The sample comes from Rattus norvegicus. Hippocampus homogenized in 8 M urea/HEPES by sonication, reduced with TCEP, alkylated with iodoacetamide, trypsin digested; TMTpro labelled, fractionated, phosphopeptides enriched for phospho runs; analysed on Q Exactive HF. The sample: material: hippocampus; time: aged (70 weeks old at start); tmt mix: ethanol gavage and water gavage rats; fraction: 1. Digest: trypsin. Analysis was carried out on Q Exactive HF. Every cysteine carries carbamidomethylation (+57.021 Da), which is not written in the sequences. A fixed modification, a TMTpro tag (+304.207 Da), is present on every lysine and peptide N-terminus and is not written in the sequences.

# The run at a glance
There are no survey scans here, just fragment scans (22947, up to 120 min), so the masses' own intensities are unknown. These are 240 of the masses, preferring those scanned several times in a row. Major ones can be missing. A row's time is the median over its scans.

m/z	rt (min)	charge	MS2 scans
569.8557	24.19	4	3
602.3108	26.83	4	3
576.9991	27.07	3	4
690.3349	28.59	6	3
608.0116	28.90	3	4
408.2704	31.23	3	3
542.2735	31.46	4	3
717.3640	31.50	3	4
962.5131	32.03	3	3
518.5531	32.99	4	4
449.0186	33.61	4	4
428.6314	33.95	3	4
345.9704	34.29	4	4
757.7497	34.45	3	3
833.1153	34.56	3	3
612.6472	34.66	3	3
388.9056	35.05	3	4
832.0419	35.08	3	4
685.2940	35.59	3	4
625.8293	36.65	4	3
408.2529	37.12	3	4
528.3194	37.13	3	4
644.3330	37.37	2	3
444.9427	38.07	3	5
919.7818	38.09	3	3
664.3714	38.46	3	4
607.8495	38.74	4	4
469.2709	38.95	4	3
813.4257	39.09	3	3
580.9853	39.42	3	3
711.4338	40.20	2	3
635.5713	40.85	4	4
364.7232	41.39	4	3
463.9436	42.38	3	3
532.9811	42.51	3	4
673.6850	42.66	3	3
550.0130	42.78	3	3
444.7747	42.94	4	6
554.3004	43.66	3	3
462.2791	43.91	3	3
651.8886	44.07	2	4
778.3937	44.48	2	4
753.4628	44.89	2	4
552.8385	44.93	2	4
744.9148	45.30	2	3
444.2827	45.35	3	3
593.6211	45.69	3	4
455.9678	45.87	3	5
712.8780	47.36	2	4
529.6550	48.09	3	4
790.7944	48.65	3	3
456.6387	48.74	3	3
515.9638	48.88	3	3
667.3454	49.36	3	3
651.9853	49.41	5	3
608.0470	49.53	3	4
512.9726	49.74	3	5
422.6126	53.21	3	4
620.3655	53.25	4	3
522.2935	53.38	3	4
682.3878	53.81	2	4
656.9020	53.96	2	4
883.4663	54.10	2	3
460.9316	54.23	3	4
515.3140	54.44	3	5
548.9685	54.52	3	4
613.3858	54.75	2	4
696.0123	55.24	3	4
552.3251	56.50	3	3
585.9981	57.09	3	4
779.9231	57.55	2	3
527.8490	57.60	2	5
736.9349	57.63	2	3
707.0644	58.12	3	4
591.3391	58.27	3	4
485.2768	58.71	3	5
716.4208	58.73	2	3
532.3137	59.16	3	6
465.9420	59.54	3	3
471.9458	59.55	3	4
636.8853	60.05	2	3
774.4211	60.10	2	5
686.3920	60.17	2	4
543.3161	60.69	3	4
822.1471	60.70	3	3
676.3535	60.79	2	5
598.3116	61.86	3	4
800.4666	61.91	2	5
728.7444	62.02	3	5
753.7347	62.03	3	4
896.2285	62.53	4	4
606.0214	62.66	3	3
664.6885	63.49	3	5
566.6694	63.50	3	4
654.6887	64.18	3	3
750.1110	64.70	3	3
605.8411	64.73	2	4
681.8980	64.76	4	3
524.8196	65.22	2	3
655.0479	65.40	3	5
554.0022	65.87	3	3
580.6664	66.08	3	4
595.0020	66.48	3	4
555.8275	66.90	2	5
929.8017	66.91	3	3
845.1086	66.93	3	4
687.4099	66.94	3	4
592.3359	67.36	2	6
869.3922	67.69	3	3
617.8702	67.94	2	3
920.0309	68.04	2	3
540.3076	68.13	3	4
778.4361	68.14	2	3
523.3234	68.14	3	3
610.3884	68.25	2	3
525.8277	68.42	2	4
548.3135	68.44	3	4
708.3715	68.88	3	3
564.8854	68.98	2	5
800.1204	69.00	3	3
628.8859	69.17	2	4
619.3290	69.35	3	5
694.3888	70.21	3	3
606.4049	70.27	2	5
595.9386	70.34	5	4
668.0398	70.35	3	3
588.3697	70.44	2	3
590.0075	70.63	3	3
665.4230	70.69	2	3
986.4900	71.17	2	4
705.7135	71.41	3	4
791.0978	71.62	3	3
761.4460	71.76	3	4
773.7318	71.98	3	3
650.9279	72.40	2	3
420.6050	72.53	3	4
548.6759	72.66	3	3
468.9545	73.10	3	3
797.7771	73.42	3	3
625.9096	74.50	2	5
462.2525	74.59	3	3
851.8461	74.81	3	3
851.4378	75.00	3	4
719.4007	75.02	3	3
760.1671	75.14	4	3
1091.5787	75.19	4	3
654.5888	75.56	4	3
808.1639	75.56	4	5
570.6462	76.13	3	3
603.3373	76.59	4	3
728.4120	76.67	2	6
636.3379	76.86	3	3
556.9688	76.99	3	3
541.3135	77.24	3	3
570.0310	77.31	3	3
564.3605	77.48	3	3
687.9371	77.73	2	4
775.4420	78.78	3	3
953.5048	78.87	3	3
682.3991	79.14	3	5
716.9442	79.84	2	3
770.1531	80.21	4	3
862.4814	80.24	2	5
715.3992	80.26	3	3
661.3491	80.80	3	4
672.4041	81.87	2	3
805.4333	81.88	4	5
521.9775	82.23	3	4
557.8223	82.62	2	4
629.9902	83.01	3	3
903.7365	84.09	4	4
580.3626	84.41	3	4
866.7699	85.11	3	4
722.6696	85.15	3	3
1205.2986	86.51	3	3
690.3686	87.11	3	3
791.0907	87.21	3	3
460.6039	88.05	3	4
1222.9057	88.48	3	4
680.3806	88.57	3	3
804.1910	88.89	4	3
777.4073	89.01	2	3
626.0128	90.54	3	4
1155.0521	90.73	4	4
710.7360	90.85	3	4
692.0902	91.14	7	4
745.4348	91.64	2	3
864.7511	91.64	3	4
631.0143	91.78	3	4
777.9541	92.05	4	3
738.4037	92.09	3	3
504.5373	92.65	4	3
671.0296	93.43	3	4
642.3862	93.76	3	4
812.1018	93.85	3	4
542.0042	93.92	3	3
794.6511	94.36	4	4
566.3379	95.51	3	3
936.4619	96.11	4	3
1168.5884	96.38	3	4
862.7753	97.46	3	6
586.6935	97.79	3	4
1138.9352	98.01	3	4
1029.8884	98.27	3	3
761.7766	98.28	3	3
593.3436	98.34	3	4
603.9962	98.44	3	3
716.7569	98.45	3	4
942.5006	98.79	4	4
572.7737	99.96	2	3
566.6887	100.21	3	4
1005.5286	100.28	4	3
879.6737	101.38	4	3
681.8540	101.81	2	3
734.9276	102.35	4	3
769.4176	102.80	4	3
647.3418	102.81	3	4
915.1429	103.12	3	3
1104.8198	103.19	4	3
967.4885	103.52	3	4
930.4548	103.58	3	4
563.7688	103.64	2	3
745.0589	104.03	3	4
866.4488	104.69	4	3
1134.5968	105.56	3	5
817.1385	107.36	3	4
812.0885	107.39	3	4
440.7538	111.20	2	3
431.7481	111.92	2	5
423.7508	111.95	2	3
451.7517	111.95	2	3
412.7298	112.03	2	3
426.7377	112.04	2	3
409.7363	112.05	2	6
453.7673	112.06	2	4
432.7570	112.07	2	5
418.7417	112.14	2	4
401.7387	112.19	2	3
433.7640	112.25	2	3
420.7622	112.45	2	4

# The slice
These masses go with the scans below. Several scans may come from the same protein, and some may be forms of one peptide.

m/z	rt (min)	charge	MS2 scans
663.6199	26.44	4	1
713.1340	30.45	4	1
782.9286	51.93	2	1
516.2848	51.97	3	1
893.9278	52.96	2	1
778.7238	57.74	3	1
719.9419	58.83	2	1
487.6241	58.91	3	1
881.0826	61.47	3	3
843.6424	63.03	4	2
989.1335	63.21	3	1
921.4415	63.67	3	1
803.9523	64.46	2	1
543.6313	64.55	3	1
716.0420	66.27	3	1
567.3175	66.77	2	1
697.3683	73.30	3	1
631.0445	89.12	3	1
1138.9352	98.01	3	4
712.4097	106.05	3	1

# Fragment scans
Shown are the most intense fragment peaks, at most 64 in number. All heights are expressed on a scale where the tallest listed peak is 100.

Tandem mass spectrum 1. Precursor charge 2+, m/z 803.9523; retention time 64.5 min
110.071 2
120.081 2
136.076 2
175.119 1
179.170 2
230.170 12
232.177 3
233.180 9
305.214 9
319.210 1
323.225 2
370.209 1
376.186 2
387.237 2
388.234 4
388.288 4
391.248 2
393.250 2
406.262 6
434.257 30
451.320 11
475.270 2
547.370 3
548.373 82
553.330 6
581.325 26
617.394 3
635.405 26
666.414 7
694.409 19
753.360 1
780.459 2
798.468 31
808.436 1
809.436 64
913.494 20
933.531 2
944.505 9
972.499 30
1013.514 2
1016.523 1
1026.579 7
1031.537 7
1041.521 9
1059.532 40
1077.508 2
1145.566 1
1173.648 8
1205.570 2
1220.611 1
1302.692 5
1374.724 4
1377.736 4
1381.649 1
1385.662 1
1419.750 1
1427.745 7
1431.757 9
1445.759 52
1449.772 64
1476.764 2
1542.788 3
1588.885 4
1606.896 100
Peak annotations: {"y1": 451.320, "y2": 548.373, "y3": 635.405, "y4": 798.468, "y5": 913.494, "y6": 1026.579, "y7": 1173.648, "b1": 434.257, "b2": 581.325, "b3": 694.409, "b4": 809.436, "b5": 972.499, "b6": 1059.532, "y3-18": 617.394, "y4-18": 780.459, "b6-18": 1041.521, "a1": 406.262, "a2": 553.330, "a3": 666.414, "a5": 944.505, "a6": 1031.537, "precursor": 1606.896, "int(FID)": 376.186, "Imm-F": 120.081, "Imm-Y": 136.076, "tag ion": 305.214}
Sequence: EFIDYSPK (0.99)
Source protein: NADH dehydrogenase [ubiquinone] 1 beta subcomplex subunit 5, mitochondrial (Ndufb5, D4A565)

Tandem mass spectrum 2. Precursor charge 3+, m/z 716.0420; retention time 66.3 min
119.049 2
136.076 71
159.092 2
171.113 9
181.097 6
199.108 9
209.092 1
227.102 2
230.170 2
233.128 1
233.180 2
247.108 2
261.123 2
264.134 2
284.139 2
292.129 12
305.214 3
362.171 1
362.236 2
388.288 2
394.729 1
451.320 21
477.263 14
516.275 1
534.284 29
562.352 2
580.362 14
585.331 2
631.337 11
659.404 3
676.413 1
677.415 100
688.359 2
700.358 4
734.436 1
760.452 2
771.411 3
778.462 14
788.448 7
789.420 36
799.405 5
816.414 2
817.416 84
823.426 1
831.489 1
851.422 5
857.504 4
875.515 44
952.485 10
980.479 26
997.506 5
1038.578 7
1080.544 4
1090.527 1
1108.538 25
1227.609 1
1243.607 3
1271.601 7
Peak annotations: {"y1": 451.320, "y2": 580.362, "y3": 677.415, "y4": 778.462, "y5": 875.515, "y6": 1038.578, "b1": 362.236, "b2": 477.263, "b3": 534.284, "b4": 631.337, "b5": 817.416, "b6": 980.479, "b7": 1108.538, "b8": 1271.601, "y2-18": 562.352, "y3-18": 659.404, "y4-18": 760.452, "y5-18": 857.504, "b3-18": 516.275, "b5-18": 799.405, "b7-18": 1090.527, "a5": 789.420, "a6": 952.485, "a7": 1080.544, "a8": 1243.607, "int(PT-28)": 171.113, "int(PT-18)": 181.097, "int(PT)": 199.108, "int(PE-18)": 209.092, "int(PE)": 227.102, "int(YP-28)": 233.128, "int(YP)": 261.123, "int(YQ-28)": 264.134, "int(PW)": 284.139, "int(YQ)": 292.129, "int(YPT)": 362.171, "Imm-Y": 136.076, "Imm-W": 159.092, "tag ion": 305.214}
Sequence: GDGPWYQYPTPEK (0.99)
Source protein: NADH dehydrogenase [ubiquinone] 1 beta subcomplex subunit 5, mitochondrial (Ndufb5, D4A565)

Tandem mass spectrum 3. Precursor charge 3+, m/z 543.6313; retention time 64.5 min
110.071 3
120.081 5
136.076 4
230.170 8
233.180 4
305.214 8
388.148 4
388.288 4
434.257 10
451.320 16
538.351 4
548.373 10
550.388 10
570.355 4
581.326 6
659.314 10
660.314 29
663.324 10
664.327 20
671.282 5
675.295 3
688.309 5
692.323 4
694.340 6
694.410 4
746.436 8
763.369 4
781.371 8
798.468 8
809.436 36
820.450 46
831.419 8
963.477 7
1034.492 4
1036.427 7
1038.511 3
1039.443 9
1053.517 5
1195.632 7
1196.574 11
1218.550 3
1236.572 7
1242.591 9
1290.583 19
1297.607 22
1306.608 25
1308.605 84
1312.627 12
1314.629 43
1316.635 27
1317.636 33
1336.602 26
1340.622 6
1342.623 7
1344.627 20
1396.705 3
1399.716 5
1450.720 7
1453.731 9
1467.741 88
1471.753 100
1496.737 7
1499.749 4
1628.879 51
Peak annotations: {"y1": 451.320, "y2": 548.373, "y4": 798.468, "y7": 1195.632, "b1": 434.257, "b2": 581.326, "b3": 694.410, "b4": 831.419, "precursor": 1628.879, "Imm-F": 120.081, "Imm-Y": 136.076, "tag ion": 305.214}
Sequence: EFIDYSPK with a sodium ion in place of a proton (+21.982 Da); the site is not settled (0.40)
Source protein: NADH dehydrogenase [ubiquinone] 1 beta subcomplex subunit 5, mitochondrial (Ndufb5, D4A565), if the peptide is right

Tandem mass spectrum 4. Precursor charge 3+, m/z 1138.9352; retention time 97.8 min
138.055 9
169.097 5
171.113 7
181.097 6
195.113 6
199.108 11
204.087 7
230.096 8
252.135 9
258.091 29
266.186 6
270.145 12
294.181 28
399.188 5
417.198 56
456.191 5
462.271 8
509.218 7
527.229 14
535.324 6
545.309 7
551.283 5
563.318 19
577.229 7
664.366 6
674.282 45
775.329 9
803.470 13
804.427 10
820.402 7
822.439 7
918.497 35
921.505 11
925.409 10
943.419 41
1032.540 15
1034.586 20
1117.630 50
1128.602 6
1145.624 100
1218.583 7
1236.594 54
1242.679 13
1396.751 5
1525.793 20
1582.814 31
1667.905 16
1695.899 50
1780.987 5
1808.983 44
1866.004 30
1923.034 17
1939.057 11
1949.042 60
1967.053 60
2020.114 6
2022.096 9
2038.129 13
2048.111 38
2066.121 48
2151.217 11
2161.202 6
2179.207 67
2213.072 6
Peak annotations: {"y4": 417.198, "y5": 577.229, "y6": 674.282, "y7": 775.329, "y9": 943.419, "y12": 1236.594, "b4": 803.470, "b5": 918.497, "b7": 1032.540, "b8": 1145.624, "b9": 1242.679, "b11": 1396.751, "b12": 1525.793, "b13": 1582.814, "b14": 1695.899, "b15": 1808.983, "b16": 1866.004, "b17": 1967.053, "b18": 2066.121, "b19": 2179.207, "y4-18": 399.188, "y9-18": 925.409, "y12-18": 1218.583, "b8-17": 1128.602, "b17-18": 1949.042, "b18-18": 2048.111, "b19-18": 2161.202, "a8": 1117.630, "a14": 1667.905, "a15": 1780.987, "a17": 1939.057, "a18": 2038.129, "a19": 2151.217, "int(PA)": 169.097, "int(GL)": 171.113, "int(TP-18)": 181.097, "int(PP)": 195.113, "int(TP)": 199.108, "int(PC-28)": 230.096, "int(PPG)": 252.135, "int(PC)": 258.091, "int(PAT)": 270.145, "int(PPV)": 294.181, "int(TPCP)": 456.191, "int(PPVPA)": 462.271, "int(PATPC)": 527.229, "int(PPGEGL)": 551.283, "int(PPVPAT)": 563.318}
Sequence: RLNDN(+0.98)GGLPPGEGLLGTVLPPVPATPCPTAE (0.95)
Source protein: Neuronal-specific septin-3 (Septin3, Q9WU34)

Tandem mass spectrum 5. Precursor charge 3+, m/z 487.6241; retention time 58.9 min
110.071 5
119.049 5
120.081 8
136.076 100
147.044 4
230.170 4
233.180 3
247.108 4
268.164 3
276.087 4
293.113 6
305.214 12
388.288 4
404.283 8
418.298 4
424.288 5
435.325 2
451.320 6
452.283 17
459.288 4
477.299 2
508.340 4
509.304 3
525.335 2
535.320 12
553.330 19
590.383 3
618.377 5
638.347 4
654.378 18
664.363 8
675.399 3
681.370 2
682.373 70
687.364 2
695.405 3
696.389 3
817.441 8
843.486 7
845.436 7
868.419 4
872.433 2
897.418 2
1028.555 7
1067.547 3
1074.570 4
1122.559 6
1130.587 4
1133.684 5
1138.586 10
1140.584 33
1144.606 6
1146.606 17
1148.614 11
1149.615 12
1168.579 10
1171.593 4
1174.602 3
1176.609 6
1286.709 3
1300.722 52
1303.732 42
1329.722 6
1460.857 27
Peak annotations: nothing assigned
Sequence: no reliable match

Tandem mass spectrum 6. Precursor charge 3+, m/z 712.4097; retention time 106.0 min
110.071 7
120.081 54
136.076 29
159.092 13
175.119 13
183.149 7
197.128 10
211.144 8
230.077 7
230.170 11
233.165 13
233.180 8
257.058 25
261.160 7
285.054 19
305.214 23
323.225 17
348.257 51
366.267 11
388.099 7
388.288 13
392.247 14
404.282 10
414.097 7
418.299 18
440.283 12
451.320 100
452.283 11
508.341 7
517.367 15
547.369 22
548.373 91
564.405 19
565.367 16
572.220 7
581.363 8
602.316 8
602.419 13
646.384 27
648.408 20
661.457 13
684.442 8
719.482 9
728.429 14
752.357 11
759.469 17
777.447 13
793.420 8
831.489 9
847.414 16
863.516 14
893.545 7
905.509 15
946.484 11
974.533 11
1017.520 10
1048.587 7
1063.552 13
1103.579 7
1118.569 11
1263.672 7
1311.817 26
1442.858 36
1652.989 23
Peak annotations: {"y1": 175.119, "y6": 793.420, "y9": 1063.552, "y11": 1263.672, "b5": 646.384, "b6": 759.469, "Imm-Y": 136.076, "tag ion": 305.214}
Sequence: GAAAAILSLGNVLNYLDR (0.70)
Source protein: RCG35099, isoform CRA_a (rCG_35099, A6HGF7), if the peptide is right

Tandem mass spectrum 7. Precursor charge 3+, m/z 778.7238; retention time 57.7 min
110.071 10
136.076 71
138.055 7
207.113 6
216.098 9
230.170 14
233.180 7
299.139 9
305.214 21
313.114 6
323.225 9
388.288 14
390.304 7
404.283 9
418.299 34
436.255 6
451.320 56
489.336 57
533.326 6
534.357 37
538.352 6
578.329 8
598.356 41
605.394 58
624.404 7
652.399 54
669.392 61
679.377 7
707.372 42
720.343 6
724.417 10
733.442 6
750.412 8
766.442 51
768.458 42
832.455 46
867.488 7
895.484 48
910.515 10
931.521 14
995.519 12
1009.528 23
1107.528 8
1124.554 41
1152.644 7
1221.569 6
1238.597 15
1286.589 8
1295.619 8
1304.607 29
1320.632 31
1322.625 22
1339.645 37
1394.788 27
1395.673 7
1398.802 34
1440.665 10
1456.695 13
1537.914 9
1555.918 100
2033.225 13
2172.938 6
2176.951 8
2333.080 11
Peak annotations: {"y1": 451.320, "y2": 598.356, "y3": 669.392, "y4": 832.455, "y5": 995.519, "y9^2": 720.343, "b1": 418.299, "b2": 489.336, "b3": 652.399, "b4": 766.442, "b5": 895.484, "b6": 1009.528, "b7": 1124.554, "b8": 1238.597, "b9": 1339.645, "y2-64": 534.357, "y3-64": 605.394, "y4-64": 768.458, "y5-64": 931.521, "b7-17": 1107.528, "b8-17": 1221.569, "b9-17": 1322.625, "a1": 390.304, "a3": 624.404, "a5": 867.488, "int(NT)": 216.098, "Imm-Y": 136.076, "tag ion": 305.214}
Sequence: LAYNENDNTYYAM(+15.99)K (0.99)
Source protein: Calcium/calmodulin-dependent protein kinase kinase 2 (Camkk2, O88831)
Probably mixed in: VELSVGESK (2+), giving b2 533.326, y2 538.352, y4 724.417, b4 733.442, y6 910.515, y8 1152.644

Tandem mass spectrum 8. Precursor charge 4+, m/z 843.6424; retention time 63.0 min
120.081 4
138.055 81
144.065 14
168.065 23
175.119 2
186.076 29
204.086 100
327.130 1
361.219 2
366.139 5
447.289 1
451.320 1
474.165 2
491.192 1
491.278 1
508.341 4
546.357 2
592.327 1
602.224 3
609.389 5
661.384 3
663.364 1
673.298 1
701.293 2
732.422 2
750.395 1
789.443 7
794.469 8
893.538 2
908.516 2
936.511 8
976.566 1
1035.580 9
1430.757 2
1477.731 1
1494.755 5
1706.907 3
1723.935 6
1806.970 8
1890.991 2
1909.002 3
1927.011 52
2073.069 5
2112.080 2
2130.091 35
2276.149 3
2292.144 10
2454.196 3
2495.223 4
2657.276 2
Peak annotations: {"y1": 175.119, "y3": 361.219, "b2": 491.278, "b3": 592.327, "b4": 663.364, "b5": 750.395, "b7": 976.566, "HexNAc fragment": 138.055, "HexNAc fragment": 144.065, "HexNAc-2H2O": 168.065, "HexNAc-H2O": 186.076, "HexNAc": 204.086, "HexHexNAc": 366.139, "Y0": 1723.935, "Y1": 1927.011, "Y1+Fuc": 2073.069, "Y2": 2130.091, "Y2+Fuc": 2276.149, "Y3": 2292.144, "Y4": 2454.196}
Sequence: GETASLLCN(+1647.61)ISVR (0.90)
Source protein: Immunoglobulin superfamily member 8 (Igsf8, A0A8I6ANQ3)

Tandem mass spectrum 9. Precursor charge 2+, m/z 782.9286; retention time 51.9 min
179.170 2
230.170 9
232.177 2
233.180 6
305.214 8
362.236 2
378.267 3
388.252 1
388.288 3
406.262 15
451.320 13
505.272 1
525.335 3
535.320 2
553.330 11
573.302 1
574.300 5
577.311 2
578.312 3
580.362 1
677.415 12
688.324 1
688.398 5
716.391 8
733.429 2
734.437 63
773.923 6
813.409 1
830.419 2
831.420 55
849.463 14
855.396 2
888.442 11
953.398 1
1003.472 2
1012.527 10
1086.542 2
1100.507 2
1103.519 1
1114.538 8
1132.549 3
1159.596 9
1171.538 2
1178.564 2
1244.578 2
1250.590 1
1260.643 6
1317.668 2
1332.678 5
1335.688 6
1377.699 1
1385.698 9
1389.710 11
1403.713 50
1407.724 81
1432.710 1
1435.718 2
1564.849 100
Peak annotations: {"y1": 451.320, "y2": 580.362, "y3": 677.415, "y4": 734.437, "y5": 849.463, "y6": 1012.527, "y7": 1159.596, "b1": 406.262, "b2": 553.330, "b3": 716.391, "b4": 831.420, "b5": 888.442, "b7": 1114.538, "b2-18": 535.320, "b4-18": 813.409, "a1": 378.267, "a2": 525.335, "a3": 688.398, "a7": 1086.542, "precursor-18^2": 773.923, "precursor": 1564.849, "tag ion": 305.214}
Sequence: TFYDGPEK (0.99)
Source protein: NADH dehydrogenase [ubiquinone] 1 beta subcomplex subunit 5, mitochondrial (Ndufb5, D4A565)

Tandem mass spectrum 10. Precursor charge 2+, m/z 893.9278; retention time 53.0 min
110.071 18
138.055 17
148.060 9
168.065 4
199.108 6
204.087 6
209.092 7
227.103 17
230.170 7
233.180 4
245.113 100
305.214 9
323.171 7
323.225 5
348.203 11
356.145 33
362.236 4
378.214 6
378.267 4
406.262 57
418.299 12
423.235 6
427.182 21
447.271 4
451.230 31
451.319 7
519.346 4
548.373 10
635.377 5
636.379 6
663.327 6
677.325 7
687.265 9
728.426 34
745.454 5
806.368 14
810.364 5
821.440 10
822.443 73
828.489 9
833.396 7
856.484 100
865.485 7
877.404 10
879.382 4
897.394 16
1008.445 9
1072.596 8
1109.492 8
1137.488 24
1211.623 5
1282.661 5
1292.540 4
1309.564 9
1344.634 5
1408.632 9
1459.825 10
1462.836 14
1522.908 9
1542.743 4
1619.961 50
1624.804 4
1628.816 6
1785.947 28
Peak annotations: {"y1": 148.060, "y2": 245.113, "b1": 406.262, "b4": 728.426, "b5": 856.484, "b8": 1211.623, "b9": 1282.661, "b11": 1542.743, "y2-18": 227.103, "y3-18": 356.145, "y6-18": 687.265, "a1": 378.267, "a5": 828.489, "int(PPQ)": 323.171, "int(PEEA)": 427.182, "int(PPQQ)": 451.230, "int(PPQQPE)": 677.325, "tag ion": 305.214}
Sequence: TPPQQPEEAMEPE (0.99)
Source protein: Calcium/calmodulin-dependent protein kinase kinase 2 (Camkk2, O88831)

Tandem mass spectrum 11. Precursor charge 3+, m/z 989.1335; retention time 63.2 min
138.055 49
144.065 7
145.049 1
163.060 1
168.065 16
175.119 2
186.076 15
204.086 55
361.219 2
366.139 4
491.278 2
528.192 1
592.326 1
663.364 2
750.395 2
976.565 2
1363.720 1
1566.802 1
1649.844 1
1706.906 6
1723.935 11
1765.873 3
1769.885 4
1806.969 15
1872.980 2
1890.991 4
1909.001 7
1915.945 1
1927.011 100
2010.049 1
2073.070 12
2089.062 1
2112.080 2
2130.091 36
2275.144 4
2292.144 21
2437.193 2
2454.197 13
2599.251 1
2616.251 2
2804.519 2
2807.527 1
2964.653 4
Peak annotations: {"y1": 175.119, "y3": 361.219, "b2": 491.278, "b3": 592.326, "b4": 663.364, "b5": 750.395, "b7": 976.565, "b10": 1363.720, "HexNAc fragment": 138.055, "HexNAc fragment": 144.065, "HexNAc-2H2O": 168.065, "HexNAc-H2O": 186.076, "HexNAc": 204.086, "HexHexNAc": 366.139, "Hex2HexNAc": 528.192, "Y0": 1723.935, "Y1": 1927.011, "Y1+Fuc": 2073.070, "Y2": 2130.091, "Y3": 2292.144, "Y4": 2454.197, "Y5": 2616.251}
Sequence: GETASLLCN(+1241.45)ISVR (0.90)
Source protein: Immunoglobulin superfamily member 8 (Igsf8, A0A8I6ANQ3)

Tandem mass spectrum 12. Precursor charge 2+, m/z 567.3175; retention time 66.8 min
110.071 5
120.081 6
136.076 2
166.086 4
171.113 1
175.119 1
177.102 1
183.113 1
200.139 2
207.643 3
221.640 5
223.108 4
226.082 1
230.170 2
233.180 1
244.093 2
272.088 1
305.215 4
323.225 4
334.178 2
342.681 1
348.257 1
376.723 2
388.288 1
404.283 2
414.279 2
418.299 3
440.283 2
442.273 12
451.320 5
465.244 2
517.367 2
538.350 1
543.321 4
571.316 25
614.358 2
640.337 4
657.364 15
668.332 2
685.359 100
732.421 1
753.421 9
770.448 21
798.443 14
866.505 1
Peak annotations: {"y1": 166.086, "y2": 223.108, "b1": 442.273, "b2": 571.316, "b3": 685.359, "b4": 798.443, "b3-17": 668.332, "a1": 414.279, "a2": 543.321, "a3": 657.364, "a4": 770.448, "int(LG)": 171.113, "int(EN-18)": 226.082, "int(EN)": 244.093, "Imm-H": 110.071, "Imm-F": 120.081, "tag ion": 305.215}
Sequence: HENILGF (0.98)
Source protein: Activin receptor type-1 (Acvr1, P80201) (or a close relative)

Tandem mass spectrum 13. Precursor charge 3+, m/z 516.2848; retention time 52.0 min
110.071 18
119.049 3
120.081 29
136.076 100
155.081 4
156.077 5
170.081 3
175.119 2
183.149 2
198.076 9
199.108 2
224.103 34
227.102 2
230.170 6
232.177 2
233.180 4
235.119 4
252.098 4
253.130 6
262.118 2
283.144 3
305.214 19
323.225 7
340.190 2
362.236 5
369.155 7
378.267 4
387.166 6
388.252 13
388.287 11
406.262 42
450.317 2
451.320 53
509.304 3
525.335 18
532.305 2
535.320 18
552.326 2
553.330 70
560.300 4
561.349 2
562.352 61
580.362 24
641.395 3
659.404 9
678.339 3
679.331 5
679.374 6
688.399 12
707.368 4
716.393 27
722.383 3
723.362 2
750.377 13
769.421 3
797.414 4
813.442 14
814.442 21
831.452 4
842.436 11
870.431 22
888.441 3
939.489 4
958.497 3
Against scan 9, this peptide measures about 18.01 Da lighter. Shared peaks include scan 9's b1, b2, b3, b5 and y1. Shifted by that mass: scan 9's y2 to 562.352, y3 to 659.404, y5 to 831.452.
Peak annotations: {"y1": 451.320, "y2": 562.352, "y3": 659.404, "y5": 831.452, "b1": 406.262, "b2": 553.330, "b3": 716.393, "b5": 888.441, "y3-18": 641.395, "y5-18": 813.442, "b2-18": 535.320, "b5-18": 870.431, "a1": 378.267, "a2": 525.335, "a3": 688.399, "int(GP)": 155.081, "Imm-F": 120.081, "Imm-Y": 136.076, "tag ion": 305.214}
Sequence: TFYDGPE(-18.01)K (0.70); TFYD(-18.01)GPEK (0.15)
Too few site-determining ions to place the modification firmly.
Source protein: NADH dehydrogenase [ubiquinone] 1 beta subcomplex subunit 5, mitochondrial (Ndufb5, D4A565), if the peptide is right

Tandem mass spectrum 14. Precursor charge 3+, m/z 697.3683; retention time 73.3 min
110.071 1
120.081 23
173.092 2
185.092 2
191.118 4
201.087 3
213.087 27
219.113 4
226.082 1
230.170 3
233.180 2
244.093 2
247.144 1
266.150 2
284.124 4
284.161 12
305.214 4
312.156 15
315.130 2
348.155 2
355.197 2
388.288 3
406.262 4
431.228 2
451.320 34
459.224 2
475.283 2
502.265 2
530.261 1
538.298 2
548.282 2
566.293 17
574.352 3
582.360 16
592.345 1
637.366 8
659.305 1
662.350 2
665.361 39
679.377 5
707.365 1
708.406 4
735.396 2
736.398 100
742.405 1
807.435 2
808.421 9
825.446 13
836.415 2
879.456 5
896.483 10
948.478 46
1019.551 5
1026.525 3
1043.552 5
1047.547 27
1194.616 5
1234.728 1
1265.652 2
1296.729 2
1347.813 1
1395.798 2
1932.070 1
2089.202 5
Peak annotations: {"y1": 451.320, "y2": 582.360, "y4": 825.446, "y5": 896.483, "y6": 1043.552, "b1": 406.262, "b2": 566.293, "b3": 665.361, "b4": 736.398, "b6": 948.478, "b7": 1047.547, "b8": 1194.616, "b9": 1265.652, "y3-17": 679.377, "y4-18": 807.435, "y4-17": 808.421, "y5-17": 879.456, "y6-17": 1026.525, "b2-18": 548.282, "a2": 538.298, "a3": 637.366, "a4": 708.406, "a7": 1019.551, "int(AE-28)": 173.092, "int(PD-28)": 185.092, "int(FA-28)": 191.118, "int(AE)": 201.087, "int(PD)": 213.087, "int(FA)": 219.113, "int(EN-18)": 226.082, "int(EN)": 244.093, "int(VF)": 247.144, "int(APD)": 284.124, "int(PDV)": 312.156, "int(AEN)": 315.130, "int(FAE)": 348.155, "int(PDVF)": 459.224, "int(PDVFA)": 530.261, "int(PDVFAE)": 659.305, "Imm-F": 120.081, "tag ion": 305.214}
Sequence: TCVAPDVFAENMK (0.99)
Source protein: Hydroxymethylglutaryl-CoA synthase, cytoplasmic (Hmgcs1, P17425)

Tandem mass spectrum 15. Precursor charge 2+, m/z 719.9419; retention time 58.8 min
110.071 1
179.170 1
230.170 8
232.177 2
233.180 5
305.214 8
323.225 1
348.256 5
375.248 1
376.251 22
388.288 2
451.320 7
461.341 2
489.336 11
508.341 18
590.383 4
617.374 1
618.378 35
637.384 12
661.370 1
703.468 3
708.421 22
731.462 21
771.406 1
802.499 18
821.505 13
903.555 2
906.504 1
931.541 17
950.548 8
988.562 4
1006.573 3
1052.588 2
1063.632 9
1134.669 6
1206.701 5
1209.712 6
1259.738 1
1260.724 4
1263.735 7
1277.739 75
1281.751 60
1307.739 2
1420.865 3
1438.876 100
Peak annotations: {"y1": 451.320, "y2": 508.341, "y3": 637.384, "y4": 708.421, "y5": 821.505, "y6": 950.548, "y7": 1063.632, "b1": 376.251, "b2": 489.336, "b3": 618.378, "b4": 731.462, "b5": 802.499, "b6": 931.541, "b7": 988.562, "a1": 348.256, "a2": 461.341, "a3": 590.383, "a4": 703.468, "precursor": 1438.876, "tag ion": 305.214}
Sequence: ALEIAEGK (0.99)
Source protein: Glycogen debranching enzyme (Agl, A6HVA9)

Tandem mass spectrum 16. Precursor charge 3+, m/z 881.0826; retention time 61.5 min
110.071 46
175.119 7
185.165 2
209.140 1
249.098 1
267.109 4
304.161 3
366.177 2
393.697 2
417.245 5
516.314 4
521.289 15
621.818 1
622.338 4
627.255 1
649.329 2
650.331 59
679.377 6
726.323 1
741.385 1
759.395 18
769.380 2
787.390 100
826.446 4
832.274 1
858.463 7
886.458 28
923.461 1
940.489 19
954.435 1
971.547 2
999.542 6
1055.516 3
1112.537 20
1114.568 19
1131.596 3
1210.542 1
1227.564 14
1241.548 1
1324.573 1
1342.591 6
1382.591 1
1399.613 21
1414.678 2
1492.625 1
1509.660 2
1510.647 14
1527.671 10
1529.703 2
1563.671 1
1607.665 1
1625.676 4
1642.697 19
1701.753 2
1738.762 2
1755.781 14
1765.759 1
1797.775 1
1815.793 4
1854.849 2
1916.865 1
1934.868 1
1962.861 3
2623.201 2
Peak annotations: {"y1": 175.119, "y2": 304.161, "y3": 417.245, "y4": 516.314, "y5": 679.377, "y6": 826.446, "y7": 940.489, "y8": 1055.516, "y9": 1112.537, "y10": 1227.564, "y11": 1342.591, "y12": 1399.613, "y13": 1527.671, "y14": 1642.697, "y15": 1755.781, "y16": 1854.849, "b2": 521.289, "b3": 650.331, "b4": 787.390, "b5": 886.458, "b6": 999.542, "b7": 1114.568, "b8^2": 621.818, "b10": 1414.678, "b11": 1529.703, "b13": 1701.753, "b14": 1815.793, "b15": 1962.861, "y7-17": 923.461, "y10-17": 1210.542, "y11-18": 1324.573, "y12-17": 1382.591, "y13-18": 1509.660, "y13-17": 1510.647, "y14-17": 1625.676, "y15-17": 1738.762, "b4-18": 769.380, "b14-18": 1797.775, "a3": 622.338, "a4": 759.395, "a5": 858.463, "a6": 971.547, "a15": 1934.868, "int(EH-18)": 249.098, "int(EH)": 267.109, "int(EHV)": 366.177, "Imm-H": 110.071}
Sequence: TDEHVIDQGDDGDNFYVIER (0.99)
Source protein: cAMP-dependent protein kinase type II-alpha regulatory subunit (Prkar2a, P12368)

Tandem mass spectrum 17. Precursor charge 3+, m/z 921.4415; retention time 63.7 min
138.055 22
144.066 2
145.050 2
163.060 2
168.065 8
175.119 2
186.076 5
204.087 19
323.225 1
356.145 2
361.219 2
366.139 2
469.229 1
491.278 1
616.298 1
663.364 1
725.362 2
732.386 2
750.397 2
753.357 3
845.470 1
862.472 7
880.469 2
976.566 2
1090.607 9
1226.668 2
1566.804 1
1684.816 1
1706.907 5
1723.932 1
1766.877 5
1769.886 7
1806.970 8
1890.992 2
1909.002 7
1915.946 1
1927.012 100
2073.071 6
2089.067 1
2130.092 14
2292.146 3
Peak annotations: {"y1": 175.119, "y3": 361.219, "b2": 491.278, "b4": 663.364, "b5": 750.397, "b7": 976.566, "b5-18": 732.386, "b6-18": 845.470, "HexNAc fragment": 138.055, "HexNAc fragment": 144.066, "HexNAc-2H2O": 168.065, "HexNAc-H2O": 186.076, "HexNAc": 204.087, "HexHexNAc": 366.139, "Y0^2": 862.472, "Y0": 1723.932, "Y1": 1927.012, "Y1+Fuc": 2073.071, "Y2": 2130.092, "Y3": 2292.146}
Sequence: GETASLLCN(+1038.38)ISVR (0.90)
Source protein: Immunoglobulin superfamily member 8 (Igsf8, A0A8I6ANQ3)

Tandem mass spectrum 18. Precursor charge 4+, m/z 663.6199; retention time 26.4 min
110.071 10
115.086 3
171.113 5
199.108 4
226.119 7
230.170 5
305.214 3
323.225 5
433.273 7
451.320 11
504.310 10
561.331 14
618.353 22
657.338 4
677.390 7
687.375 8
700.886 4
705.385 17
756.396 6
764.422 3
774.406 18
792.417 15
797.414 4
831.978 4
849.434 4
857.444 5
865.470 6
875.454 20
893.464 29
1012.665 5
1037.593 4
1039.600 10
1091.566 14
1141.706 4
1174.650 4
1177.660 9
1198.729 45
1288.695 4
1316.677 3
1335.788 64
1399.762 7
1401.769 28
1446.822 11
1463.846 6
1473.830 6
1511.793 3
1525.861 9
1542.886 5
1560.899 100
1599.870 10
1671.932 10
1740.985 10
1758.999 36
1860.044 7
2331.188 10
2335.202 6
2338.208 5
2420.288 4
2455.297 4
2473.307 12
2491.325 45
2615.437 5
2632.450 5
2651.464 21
Peak annotations: {"y1": 451.320, "y3": 1012.665, "y4": 1141.706, "y5": 1198.729, "y6": 1335.788, "y7": 1463.846, "y8": 1560.899, "y10": 1758.999, "y11": 1860.044, "b2": 433.273, "b3": 504.310, "b4": 561.331, "b5": 618.353, "b6": 705.385, "b7": 792.417, "b8": 893.464, "b10": 1091.566, "b12": 1316.677, "y7-17": 1446.822, "y8-18": 1542.886, "y10-18": 1740.985, "b6-18": 687.375, "b7-18": 774.406, "b8-18": 875.454, "a6": 677.390, "a7": 764.422, "a8": 865.470, "precursor": 2651.464, "int(TP-28)": 171.113, "int(TP)": 199.108, "int(PQ)": 226.119, "Imm-H": 110.071, "tag ion": 305.214}
Sequence: GAAGGSSTPTPQHGEEKK (0.99)
Source protein: ProSAPiP1 protein, isoform CRA_a (Prosapip1, A6HQA3)

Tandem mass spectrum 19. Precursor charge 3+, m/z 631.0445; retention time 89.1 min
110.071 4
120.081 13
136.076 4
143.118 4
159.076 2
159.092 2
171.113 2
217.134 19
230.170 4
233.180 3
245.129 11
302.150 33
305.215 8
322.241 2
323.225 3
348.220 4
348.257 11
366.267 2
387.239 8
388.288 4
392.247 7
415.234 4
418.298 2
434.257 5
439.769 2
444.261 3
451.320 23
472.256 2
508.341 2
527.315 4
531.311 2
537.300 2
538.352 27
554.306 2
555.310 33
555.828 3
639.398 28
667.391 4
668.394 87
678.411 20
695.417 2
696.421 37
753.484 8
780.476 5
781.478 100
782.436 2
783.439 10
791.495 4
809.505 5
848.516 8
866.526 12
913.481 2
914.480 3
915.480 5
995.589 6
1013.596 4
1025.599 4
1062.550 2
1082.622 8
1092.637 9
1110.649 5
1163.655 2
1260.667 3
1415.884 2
Peak annotations: {"y1": 451.320, "y2": 538.352, "y3": 639.398, "y4": 696.421, "y5": 809.505, "y6": 866.526, "y7": 1013.596, "y8": 1110.649, "y8^2": 555.828, "b1": 392.247, "b2": 555.310, "b3": 668.394, "b4": 781.478, "b6": 1025.599, "b7": 1082.622, "y4-18": 678.411, "y5-18": 791.495, "y6-18": 848.516, "y7-18": 995.589, "y8-18": 1092.637, "b2-18": 537.300, "a2": 527.315, "a4": 753.484, "int(GL-28)": 143.118, "int(GT)": 159.076, "int(GL)": 171.113, "int(PF-28)": 217.134, "int(PF)": 245.129, "int(PFG)": 302.150, "int(IPFG)": 415.234, "int(PFGLG)": 472.256, "Imm-F": 120.081, "Imm-Y": 136.076, "tag ion": 305.215}
Sequence: SYIIPFGLGTSK (0.99)
Source protein: 25-hydroxycholesterol 7-alpha-hydroxylase (Cyp7b1, Q63688)

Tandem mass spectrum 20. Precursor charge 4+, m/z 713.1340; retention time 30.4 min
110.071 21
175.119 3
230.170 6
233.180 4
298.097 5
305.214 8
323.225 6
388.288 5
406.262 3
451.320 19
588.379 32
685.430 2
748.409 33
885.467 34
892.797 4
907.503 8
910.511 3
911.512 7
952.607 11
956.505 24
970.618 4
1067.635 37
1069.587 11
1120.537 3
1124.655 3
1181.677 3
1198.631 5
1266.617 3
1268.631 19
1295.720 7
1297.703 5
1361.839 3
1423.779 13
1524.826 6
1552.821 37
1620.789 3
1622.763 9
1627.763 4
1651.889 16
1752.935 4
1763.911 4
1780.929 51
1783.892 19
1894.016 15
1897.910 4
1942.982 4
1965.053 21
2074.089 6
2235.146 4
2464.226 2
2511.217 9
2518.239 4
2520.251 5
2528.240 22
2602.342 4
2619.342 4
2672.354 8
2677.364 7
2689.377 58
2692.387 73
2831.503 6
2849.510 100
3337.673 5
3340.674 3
Peak annotations: {"y1": 451.320, "y2": 588.379, "y3": 748.409, "y4": 885.467, "y5": 956.505, "y6": 1069.587, "y7": 1198.631, "y8": 1297.703, "y14": 1897.910, "b1": 406.262, "b3": 952.607, "b4": 1067.635, "b5": 1124.655, "b6": 1181.677, "b7": 1295.720, "b8": 1423.779, "b9": 1552.821, "b10": 1651.889, "b11": 1780.929, "b12": 1894.016, "b13": 1965.053, "b11-17": 1763.911, "a9": 1524.826, "a11": 1752.935, "precursor": 2849.510, "int(HC)": 298.097, "Imm-H": 110.071, "tag ion": 305.214}
Sequence: TNKN(+0.98)GGNQEVEIAHCHK (0.99)
Source protein: cAMP-dependent protein kinase type II-alpha regulatory subunit (Prkar2a, P12368)

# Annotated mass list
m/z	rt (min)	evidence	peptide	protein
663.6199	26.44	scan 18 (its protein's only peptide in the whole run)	GAAGGSSTPTPQHGEEKK	Prosapip1 (rests on one peptide)
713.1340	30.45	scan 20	TNKN(+0.98)GGNQEVEIAHCHK	Prkar2a
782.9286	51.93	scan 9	TFYDGPEK	Ndufb5
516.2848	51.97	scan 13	TFYDGPE(-18.01)K (uncertain)	Ndufb5, if the peptide is right
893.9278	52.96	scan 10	TPPQQPEEAMEPE	Camkk2
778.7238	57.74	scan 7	LAYNENDNTYYAM(+15.99)K	Camkk2
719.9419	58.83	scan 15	ALEIAEGK	Agl
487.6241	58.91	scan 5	unknown	-
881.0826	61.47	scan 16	TDEHVIDQGDDGDNFYVIER	Prkar2a
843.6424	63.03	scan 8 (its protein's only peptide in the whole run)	GETASLLCN(+1647.61)ISVR	Igsf8 (rests on one peptide)
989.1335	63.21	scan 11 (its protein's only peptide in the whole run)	GETASLLCN(+1241.45)ISVR	Igsf8 (rests on one peptide)
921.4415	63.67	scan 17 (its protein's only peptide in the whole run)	GETASLLCN(+1038.38)ISVR	Igsf8 (rests on one peptide)
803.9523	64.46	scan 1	EFIDYSPK	Ndufb5
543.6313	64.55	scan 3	EFIDYSPK and a sodium ion in place of a proton (+21.982 Da), position not fixed by the fragments (only a guess)	Ndufb5, if the peptide is right
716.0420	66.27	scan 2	GDGPWYQYPTPEK	Ndufb5
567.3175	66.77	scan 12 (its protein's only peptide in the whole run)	HENILGF	Acvr1 (or a close relative) (rests on one peptide)
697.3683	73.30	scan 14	TCVAPDVFAENMK	Hmgcs1
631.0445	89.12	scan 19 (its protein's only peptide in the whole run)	SYIIPFGLGTSK	Cyp7b1 (rests on one peptide)
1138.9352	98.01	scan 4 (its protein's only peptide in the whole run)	RLNDN(+0.98)GGLPPGEGLLGTVLPPVPATPCPTAE	Septin3 (rests on one peptide)
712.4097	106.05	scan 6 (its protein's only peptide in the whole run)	GAAAAILSLGNVLNYLDR (uncertain)	RCG35099, isoform CRA_a (A6HGF7), if the peptide is right (rests on one peptide)

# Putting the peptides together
- Scans 1, 2 and 9: 3 peptides of NADH dehydrogenase [ubiquinone] 1 beta subcomplex subunit 5, mitochondrial (Ndufb5, D4A565). These scans cover residues 166-173 and 206-226 of its 231 residues. Scans 3 and 13 may belong here too.
- Scans 7 and 10: 2 peptides of Calcium/calmodulin-dependent protein kinase kinase 2 (Camkk2, O88831). These scans cover residues 180-193 and 575-587 of its 587 residues.
- Scans 16 and 20: 2 peptides of cAMP-dependent protein kinase type II-alpha regulatory subunit (Prkar2a, P12368). These scans cover residues 159-178 and 313-329 of its 401 residues.